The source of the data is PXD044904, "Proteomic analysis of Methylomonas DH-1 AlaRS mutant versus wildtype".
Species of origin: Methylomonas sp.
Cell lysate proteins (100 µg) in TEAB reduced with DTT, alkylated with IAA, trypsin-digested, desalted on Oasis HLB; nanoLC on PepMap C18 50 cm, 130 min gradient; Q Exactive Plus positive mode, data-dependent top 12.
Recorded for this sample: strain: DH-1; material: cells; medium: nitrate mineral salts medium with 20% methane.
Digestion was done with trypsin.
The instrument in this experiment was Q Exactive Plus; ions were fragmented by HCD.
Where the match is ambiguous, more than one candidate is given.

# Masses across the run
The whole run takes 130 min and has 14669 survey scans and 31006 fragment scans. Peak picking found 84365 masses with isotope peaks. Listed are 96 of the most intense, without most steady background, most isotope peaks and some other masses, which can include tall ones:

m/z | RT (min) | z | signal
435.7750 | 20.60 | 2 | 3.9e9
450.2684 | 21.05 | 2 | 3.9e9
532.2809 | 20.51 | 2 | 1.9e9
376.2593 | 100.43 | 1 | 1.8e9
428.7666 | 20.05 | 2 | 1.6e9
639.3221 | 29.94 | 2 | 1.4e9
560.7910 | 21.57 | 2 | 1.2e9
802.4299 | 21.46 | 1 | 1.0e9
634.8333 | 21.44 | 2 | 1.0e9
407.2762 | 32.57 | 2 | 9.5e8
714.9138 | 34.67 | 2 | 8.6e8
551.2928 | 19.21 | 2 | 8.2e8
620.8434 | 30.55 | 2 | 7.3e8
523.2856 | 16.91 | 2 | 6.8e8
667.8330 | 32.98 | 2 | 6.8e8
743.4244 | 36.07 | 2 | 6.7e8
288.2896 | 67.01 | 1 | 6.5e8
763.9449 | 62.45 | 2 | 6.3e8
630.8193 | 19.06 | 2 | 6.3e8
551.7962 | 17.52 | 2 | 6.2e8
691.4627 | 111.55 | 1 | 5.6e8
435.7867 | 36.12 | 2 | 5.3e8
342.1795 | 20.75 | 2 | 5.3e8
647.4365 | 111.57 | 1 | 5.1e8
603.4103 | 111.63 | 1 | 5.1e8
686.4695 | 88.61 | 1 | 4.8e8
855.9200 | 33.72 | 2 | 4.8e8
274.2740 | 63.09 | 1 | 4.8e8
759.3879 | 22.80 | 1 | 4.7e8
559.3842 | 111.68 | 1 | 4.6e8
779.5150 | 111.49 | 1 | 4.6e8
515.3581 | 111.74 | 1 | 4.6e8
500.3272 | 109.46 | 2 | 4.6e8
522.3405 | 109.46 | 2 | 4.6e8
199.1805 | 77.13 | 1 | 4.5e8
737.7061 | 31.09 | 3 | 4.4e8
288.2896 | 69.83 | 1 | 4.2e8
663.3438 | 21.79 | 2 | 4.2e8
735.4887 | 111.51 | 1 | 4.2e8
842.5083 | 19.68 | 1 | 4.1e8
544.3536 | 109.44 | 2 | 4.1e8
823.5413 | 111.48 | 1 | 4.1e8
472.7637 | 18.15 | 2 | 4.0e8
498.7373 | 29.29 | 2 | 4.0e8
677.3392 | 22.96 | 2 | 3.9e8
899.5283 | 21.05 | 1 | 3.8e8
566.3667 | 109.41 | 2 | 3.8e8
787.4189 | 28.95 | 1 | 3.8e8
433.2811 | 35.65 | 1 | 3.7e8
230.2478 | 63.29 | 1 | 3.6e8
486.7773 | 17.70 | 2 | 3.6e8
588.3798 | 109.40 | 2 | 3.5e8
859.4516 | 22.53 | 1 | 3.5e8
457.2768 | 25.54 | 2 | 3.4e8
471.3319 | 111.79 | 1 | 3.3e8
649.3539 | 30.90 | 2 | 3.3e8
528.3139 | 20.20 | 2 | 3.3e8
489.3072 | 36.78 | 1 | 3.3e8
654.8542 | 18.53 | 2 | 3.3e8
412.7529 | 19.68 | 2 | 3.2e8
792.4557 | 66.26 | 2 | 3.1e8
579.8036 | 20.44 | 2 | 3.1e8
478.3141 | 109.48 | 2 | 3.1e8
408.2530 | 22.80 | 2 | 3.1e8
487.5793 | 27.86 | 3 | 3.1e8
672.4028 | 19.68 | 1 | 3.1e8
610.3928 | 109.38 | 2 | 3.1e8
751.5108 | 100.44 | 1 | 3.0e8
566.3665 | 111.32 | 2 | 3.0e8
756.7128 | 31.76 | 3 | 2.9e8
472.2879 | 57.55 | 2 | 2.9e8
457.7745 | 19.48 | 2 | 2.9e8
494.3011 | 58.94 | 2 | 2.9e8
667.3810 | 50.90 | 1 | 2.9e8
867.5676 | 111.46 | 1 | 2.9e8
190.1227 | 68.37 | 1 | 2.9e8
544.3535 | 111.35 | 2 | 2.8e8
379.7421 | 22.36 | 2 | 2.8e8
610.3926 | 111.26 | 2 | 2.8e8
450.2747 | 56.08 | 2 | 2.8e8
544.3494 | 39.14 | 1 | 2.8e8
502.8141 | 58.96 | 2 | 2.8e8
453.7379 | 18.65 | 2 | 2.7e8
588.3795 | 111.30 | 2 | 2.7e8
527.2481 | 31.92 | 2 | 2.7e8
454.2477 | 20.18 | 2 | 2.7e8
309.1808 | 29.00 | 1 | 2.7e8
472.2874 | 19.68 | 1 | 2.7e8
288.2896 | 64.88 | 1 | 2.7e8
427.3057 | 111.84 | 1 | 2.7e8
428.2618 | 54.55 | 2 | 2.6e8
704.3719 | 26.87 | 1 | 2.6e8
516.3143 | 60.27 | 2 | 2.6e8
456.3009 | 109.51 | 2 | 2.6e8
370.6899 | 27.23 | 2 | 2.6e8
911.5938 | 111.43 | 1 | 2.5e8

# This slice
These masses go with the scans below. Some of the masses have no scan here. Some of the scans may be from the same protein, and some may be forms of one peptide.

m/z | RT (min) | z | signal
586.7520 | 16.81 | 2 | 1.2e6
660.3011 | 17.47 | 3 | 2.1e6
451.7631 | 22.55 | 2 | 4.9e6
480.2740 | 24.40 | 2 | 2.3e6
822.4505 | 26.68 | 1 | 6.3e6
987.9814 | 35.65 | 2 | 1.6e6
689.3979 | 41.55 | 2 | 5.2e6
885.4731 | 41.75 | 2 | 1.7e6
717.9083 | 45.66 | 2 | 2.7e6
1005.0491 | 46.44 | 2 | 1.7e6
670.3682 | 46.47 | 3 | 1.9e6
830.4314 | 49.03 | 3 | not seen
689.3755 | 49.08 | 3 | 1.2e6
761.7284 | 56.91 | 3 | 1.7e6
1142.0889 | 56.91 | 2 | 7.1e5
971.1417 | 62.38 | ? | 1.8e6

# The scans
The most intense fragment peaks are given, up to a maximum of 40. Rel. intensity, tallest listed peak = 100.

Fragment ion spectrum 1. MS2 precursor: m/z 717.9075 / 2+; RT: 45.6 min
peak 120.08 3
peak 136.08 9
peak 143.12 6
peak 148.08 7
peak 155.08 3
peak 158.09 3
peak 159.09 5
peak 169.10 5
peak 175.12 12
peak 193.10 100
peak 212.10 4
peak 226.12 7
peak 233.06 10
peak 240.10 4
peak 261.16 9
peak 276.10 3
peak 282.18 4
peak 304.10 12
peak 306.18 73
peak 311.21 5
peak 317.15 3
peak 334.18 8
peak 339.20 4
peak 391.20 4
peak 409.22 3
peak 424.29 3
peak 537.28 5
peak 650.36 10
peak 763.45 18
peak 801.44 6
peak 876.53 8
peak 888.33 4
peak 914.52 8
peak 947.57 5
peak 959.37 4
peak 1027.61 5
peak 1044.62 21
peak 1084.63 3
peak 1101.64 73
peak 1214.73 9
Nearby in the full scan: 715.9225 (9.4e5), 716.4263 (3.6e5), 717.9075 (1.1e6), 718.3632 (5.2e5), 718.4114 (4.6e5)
Fragment assignments:
193.10	a1
1101.64	y10
306.18	a2
1044.62	y9
763.45	y6
175.12	y1
650.36	y5
1214.73	y11
136.08	Y immonium
876.53	y7
334.18	b2
226.12	internal-GPA
537.28	y4
947.57	y8
169.10	internal-PA
339.20	internal-LGPA
391.20	b3
282.18	internal-PAI
409.22	y3
155.08	internal-GP
158.09	y1-NH3
Best hit: [Carbamidomethyl]-YLGPAILLQAYR
How sure: fair, 80%

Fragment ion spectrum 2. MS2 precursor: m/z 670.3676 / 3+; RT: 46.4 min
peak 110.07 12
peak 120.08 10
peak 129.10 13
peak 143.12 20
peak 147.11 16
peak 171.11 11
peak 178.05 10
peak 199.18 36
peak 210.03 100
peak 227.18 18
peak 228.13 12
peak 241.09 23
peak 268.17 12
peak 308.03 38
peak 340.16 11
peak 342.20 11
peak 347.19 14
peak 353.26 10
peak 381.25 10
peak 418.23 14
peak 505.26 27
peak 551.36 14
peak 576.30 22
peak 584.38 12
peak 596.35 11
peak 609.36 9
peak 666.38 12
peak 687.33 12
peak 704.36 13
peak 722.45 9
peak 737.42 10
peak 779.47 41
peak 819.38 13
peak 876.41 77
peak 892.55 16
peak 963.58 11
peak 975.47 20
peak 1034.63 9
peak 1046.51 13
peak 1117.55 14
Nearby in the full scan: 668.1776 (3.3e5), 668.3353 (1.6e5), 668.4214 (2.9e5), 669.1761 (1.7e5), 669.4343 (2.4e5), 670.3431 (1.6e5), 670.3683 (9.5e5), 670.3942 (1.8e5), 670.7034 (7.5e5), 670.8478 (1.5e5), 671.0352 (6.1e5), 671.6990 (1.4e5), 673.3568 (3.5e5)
Fragment assignments:
876.41	y9
779.47	b8
199.18	a2
505.26	y5
576.30	y6
975.47	y10
143.12	internal-LG-CO
227.18	b2
147.11	y1
892.55	b9
1117.55	y12
347.19	y3
418.23	y4
551.36	internal-PLGLGI
819.38	y8
129.10	y1-H2O
1046.51	y11
704.36	y7
228.13	internal-GLG
268.17	internal-PLG
687.33	y7-NH3
342.20	b3
963.58	b10
171.11	internal-LG
381.25	internal-PLGL
609.36	b6
1034.63	b11
Best hit: LLDPLGLGIAAVGDQASAAEK
How sure: firm, 99%

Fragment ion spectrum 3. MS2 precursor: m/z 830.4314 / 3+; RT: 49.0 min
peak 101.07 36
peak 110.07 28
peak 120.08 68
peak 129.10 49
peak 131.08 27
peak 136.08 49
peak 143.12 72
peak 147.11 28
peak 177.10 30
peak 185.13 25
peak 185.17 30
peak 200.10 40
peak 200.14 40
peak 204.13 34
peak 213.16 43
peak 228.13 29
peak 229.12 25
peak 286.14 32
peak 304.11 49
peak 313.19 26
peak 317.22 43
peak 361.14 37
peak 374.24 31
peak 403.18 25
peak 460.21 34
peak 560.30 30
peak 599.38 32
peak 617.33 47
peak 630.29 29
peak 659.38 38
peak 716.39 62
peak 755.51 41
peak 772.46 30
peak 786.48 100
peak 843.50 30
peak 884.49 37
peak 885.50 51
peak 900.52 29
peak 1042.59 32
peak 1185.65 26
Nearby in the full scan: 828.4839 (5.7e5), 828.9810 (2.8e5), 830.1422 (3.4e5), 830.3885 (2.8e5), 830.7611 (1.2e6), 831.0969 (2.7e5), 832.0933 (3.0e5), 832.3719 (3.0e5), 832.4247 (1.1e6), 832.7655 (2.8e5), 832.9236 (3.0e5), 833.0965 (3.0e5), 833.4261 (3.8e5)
Fragment assignments: none
Best hit: no confident match

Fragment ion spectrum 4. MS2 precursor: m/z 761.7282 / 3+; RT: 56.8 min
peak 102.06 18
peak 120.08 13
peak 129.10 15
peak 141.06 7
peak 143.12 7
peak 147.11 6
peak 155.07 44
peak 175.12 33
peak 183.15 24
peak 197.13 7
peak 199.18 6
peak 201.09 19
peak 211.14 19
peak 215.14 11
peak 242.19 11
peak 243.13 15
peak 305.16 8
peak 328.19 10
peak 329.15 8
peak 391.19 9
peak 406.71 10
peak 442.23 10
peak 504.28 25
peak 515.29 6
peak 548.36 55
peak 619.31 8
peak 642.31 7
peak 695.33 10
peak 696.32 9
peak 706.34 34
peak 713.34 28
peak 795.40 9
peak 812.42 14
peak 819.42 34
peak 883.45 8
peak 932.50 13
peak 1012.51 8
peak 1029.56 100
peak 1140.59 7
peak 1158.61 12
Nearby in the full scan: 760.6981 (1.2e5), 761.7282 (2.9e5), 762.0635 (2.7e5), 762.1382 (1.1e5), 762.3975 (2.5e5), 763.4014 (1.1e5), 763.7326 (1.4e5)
Fragment assignments:
1029.56	y9
706.34	y6
819.42	y7
175.12	y1
713.34	b7
504.28	y4
183.15	internal-PL-CO
201.09	internal-AE
211.14	internal-PL
102.06	E immonium
243.13	internal-EI
812.42	b8
932.50	y8
1158.61	y10
215.14	internal-EI-CO
442.23	b4
695.33	b7-H2O
391.19	y3
696.32	b7-NH3
795.40	b8-NH3
619.31	y5
883.45	b9
329.15	b3
1012.51	b10
642.31	b6
1140.59	y10-H2O
515.29	y9++
Best hit: QAEIEAAVAELEPLLSDISER
How sure: firm, 99%

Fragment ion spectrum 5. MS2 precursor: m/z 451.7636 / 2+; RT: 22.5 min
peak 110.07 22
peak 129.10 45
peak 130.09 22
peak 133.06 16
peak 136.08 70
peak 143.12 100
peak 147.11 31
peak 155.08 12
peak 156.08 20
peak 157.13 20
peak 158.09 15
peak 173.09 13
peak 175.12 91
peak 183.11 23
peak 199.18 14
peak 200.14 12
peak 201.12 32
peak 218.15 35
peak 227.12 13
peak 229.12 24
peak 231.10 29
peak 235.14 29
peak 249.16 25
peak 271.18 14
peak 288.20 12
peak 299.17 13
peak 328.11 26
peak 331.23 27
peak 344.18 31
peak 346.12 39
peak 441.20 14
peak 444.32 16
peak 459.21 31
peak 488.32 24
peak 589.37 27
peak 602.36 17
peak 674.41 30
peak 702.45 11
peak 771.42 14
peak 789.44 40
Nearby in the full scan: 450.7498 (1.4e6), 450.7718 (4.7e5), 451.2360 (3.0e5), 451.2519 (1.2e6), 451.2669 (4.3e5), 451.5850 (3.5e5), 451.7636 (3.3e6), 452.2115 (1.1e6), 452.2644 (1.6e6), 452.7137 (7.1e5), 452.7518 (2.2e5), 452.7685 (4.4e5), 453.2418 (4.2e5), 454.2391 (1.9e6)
Fragment assignments:
129.10	y1-H2O
789.44	y7
346.12	internal-DTE
218.15	y2
201.12	a2
459.21	b4
147.11	y1
344.18	internal-TEL
674.41	y6
331.23	y3
328.11	internal-DTE-H2O
229.12	b2
130.09	y1-NH3
444.32	y4
771.42	y7-H2O
441.20	b4-H2O
200.14	y2-H2O
Best hit: IDTELLAK
How sure: firm, 99%

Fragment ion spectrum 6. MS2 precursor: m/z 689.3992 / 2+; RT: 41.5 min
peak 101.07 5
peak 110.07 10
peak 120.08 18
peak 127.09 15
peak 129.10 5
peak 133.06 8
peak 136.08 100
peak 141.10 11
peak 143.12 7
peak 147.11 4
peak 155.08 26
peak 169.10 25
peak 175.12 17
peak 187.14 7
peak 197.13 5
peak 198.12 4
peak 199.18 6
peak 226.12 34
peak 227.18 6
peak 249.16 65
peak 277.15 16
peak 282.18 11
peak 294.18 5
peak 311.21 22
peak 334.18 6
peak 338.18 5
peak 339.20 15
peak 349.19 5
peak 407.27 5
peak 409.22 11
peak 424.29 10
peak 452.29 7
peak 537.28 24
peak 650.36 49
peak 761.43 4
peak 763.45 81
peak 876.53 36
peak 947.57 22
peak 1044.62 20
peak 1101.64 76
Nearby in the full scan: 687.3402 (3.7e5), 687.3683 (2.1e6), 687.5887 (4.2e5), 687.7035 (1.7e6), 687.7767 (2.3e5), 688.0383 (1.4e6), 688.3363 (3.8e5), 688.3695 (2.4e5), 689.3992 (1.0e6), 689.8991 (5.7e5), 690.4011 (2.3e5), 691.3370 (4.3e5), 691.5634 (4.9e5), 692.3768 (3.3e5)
Fragment assignments:
136.08	Y immonium
763.45	y6
1101.64	y10
249.16	a2
650.36	y5
876.53	y7
226.12	internal-GPA
155.08	internal-GP
169.10	internal-PA
537.28	y4
947.57	y8
1044.62	y9
175.12	y1
277.15	b2
339.20	internal-LGPA
127.09	internal-GP-CO
141.10	internal-PA-CO
282.18	internal-PAI
409.22	y3
227.18	internal-IL
199.18	internal-IL-CO
334.18	b3
101.07	Q immonium
338.18	y2
Best hit: YLGPAILLQAYR
How sure: firm, 99%

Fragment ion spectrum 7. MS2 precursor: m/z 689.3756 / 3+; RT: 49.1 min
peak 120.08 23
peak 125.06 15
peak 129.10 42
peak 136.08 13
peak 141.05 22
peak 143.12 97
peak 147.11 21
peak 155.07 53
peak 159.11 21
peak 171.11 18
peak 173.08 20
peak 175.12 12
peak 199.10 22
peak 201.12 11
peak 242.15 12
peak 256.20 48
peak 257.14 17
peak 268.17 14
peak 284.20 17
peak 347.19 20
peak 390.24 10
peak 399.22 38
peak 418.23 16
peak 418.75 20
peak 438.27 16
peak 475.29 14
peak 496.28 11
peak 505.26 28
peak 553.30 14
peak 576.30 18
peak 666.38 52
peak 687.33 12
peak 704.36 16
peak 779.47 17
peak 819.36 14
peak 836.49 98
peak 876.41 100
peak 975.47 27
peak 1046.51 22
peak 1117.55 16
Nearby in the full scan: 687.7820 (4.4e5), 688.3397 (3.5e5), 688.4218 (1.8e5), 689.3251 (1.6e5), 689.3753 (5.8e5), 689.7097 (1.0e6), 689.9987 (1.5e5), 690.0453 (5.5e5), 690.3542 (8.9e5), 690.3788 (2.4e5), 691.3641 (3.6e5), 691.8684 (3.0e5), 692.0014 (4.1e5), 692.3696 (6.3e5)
Relative to scan 2, this peptide measures about 57.02 Da heavier. The peaks in common include that scan's y4, y5, y6, y7, y9, y10, y11 and y12. Moved by the same mass: scan 2's b2 to 284.20, b3 to 399.22, b6 to 666.38, b8 to 836.49.
Fragment assignments:
876.41	y9
836.49	b8
143.12	a1
666.38	b6
256.20	a2
129.10	y1-H2O
399.22	b3
505.26	y5
975.47	y10
1046.51	y11
147.11	y1
347.19	y3
576.30	y6
171.11	b1
779.47	b7
284.20	b2
438.27	internal-PLGLG
1117.55	y12
704.36	y7
418.23	y4
268.17	internal-PLG
687.33	y7-NH3
242.15	internal-GIA
496.28	b4
Best hit: [Carbamidomethyl]-LLDPLGLGIAAVGDQASAAEK
How sure: good, 90%

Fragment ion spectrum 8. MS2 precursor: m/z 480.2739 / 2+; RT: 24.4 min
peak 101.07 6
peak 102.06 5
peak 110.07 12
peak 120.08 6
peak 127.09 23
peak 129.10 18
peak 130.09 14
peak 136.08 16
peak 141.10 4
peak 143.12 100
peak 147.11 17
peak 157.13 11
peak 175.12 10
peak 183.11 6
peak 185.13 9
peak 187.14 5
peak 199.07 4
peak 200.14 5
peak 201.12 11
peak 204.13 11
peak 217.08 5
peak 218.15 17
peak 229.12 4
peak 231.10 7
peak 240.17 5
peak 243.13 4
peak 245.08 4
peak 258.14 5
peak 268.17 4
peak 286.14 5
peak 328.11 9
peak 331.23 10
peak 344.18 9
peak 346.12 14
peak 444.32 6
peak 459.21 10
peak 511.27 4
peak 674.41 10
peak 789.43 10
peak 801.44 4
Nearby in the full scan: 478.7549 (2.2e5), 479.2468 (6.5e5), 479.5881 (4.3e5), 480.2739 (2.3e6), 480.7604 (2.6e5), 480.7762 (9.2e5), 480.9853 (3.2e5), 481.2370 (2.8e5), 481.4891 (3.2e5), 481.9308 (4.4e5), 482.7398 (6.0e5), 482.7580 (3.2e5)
Against scan 5, this peptide measures about 57.02 Da heavier. Shared peaks include scan 5's y1, y2, y3, y4, y6 and y7. Moved by the same mass: scan 5's b2 to 286.14.
Fragment assignments:
143.12	a1
129.10	y1-H2O
147.11	y1
218.15	y2
346.12	internal-DTE
130.09	y1-NH3
201.12	y2-NH3
157.13	internal-LA-CO
459.21	internal-DTEL
331.23	y3
789.43	y7
674.41	y6
185.13	internal-LA
328.11	internal-DTE-H2O
344.18	internal-TEL
231.10	internal-TE
444.32	y4
200.14	y2-H2O
102.06	E immonium
286.14	b2
217.08	internal-DT
258.14	a2
243.13	internal-EL
199.07	internal-DT-H2O
Best hit: [Carbamidomethyl]-IDTELLAK
How sure: good, 90%

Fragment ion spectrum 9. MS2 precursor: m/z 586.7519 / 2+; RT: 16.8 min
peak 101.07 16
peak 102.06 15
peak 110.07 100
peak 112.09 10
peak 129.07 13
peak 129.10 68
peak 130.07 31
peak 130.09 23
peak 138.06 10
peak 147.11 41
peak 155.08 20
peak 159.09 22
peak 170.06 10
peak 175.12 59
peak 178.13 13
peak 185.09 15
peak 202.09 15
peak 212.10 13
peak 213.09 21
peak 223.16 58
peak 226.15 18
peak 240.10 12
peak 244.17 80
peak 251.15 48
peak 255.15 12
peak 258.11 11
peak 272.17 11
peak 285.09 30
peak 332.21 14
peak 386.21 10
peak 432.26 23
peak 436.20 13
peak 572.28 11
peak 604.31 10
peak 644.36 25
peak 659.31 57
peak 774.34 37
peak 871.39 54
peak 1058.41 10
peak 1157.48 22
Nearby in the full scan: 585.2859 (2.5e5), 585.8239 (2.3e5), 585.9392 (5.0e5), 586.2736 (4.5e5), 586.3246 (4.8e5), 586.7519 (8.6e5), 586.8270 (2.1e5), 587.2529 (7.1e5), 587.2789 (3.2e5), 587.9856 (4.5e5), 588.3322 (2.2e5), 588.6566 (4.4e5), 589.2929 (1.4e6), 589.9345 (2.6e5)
Fragment assignments:
175.12	y1
659.31	y6
871.39	y8
774.34	y7
159.09	W immonium
102.06	E immonium
436.20	y8++
255.15	y2-NH3
572.28	y5
272.17	y2
386.21	y3
112.09	R-NH3 immonium
Best hit: WDPDSGENPR
How sure: firm, 99%

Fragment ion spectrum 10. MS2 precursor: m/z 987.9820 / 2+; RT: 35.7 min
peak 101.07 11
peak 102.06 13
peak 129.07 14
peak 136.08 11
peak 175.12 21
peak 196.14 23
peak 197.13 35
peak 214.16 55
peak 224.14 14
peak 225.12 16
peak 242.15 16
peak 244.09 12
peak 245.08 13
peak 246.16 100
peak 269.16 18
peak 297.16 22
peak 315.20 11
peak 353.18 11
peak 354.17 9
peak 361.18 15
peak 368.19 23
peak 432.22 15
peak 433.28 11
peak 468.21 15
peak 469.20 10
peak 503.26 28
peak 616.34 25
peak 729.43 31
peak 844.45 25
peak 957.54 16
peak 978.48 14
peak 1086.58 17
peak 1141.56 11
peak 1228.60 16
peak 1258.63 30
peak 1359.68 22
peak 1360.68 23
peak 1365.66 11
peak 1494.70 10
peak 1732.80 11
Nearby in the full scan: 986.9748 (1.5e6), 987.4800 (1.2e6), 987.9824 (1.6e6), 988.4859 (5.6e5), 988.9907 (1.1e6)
Fragment assignments:
246.16	y2
214.16	a2
729.43	y7
1258.63	y12
503.26	y5
616.34	y6
844.45	y8
1360.68	y13 iso1
1359.68	y13
175.12	y1
1086.58	y10
242.15	b2
225.12	b2-NH3
957.54	y9
468.21	b4-H2O
361.18	y3
432.22	y4
224.14	b2-H2O
245.08	internal-ED
102.06	E immonium
1732.80	y16
353.18	b3-H2O
101.07	a1
469.20	b4-NH3
354.17	b3-NH3
Best hit: QIEDETGDEIDILAADAR isolated at M+1
How sure: good, 90%

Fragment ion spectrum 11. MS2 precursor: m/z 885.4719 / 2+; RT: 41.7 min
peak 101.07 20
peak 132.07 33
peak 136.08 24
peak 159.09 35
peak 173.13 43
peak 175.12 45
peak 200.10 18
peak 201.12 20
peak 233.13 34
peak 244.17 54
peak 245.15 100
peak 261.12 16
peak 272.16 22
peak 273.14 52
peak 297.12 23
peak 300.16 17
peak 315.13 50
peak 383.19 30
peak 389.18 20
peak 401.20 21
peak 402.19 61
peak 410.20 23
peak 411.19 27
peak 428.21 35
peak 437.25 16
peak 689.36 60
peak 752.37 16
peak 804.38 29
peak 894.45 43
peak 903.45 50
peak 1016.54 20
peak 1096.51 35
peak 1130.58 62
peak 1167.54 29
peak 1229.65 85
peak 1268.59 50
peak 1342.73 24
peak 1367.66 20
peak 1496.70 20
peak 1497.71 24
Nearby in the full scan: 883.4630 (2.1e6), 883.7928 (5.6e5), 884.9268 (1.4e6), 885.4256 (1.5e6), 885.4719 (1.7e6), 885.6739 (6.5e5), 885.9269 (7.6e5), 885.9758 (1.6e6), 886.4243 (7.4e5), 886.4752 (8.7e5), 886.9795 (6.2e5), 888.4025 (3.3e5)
Fragment assignments:
1229.65	y11
1130.58	y10
689.36	y6
903.45	y8
315.13	b3
175.12	y1
428.21	b4
804.38	y7
411.19	b4-NH3
1342.73	y12
410.20	b4-H2O
297.12	b3-H2O
101.07	a1
1016.54	y9
200.10	b2
300.16	internal-ADL
Best hit: QADLIVNIVDASNIER
How sure: firm, 99%

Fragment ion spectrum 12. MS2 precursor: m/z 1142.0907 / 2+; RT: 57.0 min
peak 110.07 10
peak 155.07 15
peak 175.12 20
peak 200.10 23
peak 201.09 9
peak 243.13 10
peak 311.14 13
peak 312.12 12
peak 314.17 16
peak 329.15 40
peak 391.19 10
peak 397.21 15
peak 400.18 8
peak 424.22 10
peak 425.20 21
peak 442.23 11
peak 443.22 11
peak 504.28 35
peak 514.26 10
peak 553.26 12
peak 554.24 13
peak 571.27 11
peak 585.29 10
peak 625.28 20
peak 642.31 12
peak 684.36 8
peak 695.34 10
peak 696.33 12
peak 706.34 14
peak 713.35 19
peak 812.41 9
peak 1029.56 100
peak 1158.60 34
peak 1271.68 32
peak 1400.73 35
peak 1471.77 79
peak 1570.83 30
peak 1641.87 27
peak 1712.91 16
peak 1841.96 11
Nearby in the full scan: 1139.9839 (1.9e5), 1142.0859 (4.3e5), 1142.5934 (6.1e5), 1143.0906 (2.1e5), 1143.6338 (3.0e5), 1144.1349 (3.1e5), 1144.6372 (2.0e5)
Same neutral mass as scan 4, in a different charge state and at about the same time. The peaks in common include that scan's b6, b7, y1, y3, y4, y6, y9 and y10.
Fragment assignments:
1029.56	y9
1471.77	y13
329.15	b3
1400.73	y12
504.28	y4
1158.60	y10
1271.68	y11
1570.83	y14
1641.87	y15
200.10	b2
425.20	b4-NH3
175.12	y1
625.28	b6-NH3
713.35	b7
314.17	internal-AEI
1712.91	y16
706.34	y6
554.24	b5-NH3
311.14	b3-H2O
642.31	b6
696.33	b7-NH3
312.12	b3-NH3
553.26	b5-H2O
571.27	b5
442.23	b4
1841.96	y17
443.22	internal-AEIE
695.34	b7-H2O
243.13	internal-EI
424.22	b4-H2O
391.19	y3
201.09	internal-AE
Best hit: QAEIEAAVAELEPLLSDISER
How sure: firm, 99%

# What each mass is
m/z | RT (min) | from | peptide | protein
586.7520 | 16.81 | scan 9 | WDPDSGENPR | Succinate dehydrogenase iron-sulfur subunit (A0ABY2CRP6)
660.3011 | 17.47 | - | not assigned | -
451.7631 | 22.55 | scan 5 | IDTELLAK | Ferrous iron transport protein B (A0AA91D9N3)
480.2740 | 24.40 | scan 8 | [Carbamidomethyl]-IDTELLAK | Ferrous iron transport protein B (A0AA91D9N3)
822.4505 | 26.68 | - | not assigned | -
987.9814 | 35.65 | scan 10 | QIEDETGDEIDILAADAR isolated at M+1 | Ferrous iron transport protein B (A0AA91D9N3)
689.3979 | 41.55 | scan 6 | YLGPAILLQAYR | Succinate dehydrogenase iron-sulfur subunit (A0ABY2CRP6)
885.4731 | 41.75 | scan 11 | QADLIVNIVDASNIER | Ferrous iron transport protein B (A0AA91D9N3)
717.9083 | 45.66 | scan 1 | [Carbamidomethyl]-YLGPAILLQAYR (uncertain) | Succinate dehydrogenase iron-sulfur subunit (A0ABY2CRP6), if the peptide is right
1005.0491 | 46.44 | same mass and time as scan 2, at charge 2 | LLDPLGLGIAAVGDQASAAEK | Ferrous iron transport protein B (A0AA91D9N3)
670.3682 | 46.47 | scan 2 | LLDPLGLGIAAVGDQASAAEK | Ferrous iron transport protein B (A0AA91D9N3)
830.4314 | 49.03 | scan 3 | not assigned | -
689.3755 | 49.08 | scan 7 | [Carbamidomethyl]-LLDPLGLGIAAVGDQASAAEK | Ferrous iron transport protein B (A0AA91D9N3)
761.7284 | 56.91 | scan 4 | QAEIEAAVAELEPLLSDISER | Ferrous iron transport protein B (A0AA91D9N3)
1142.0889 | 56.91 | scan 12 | QAEIEAAVAELEPLLSDISER | Ferrous iron transport protein B (A0AA91D9N3)
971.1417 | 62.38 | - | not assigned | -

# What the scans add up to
- Scans 2, 4, 5, 7, 8, 10, 11 and 12: 5 peptides of Ferrous iron transport protein B (A1356_19005, A0AA91D9N3, Methylomonas koyamae). These scans cover residues 87-102, 134-141, 182-202, 239-256 and 640-660 of its 772 residues.
- Scans 6 and 9: 2 peptides of Succinate dehydrogenase iron-sulfur subunit (EDE11_102196, A0ABY2CRP6, Methylomonas methanica). These scans cover residues 34-43 and 190-201 of its 260 residues. Scan 1 may belong here too.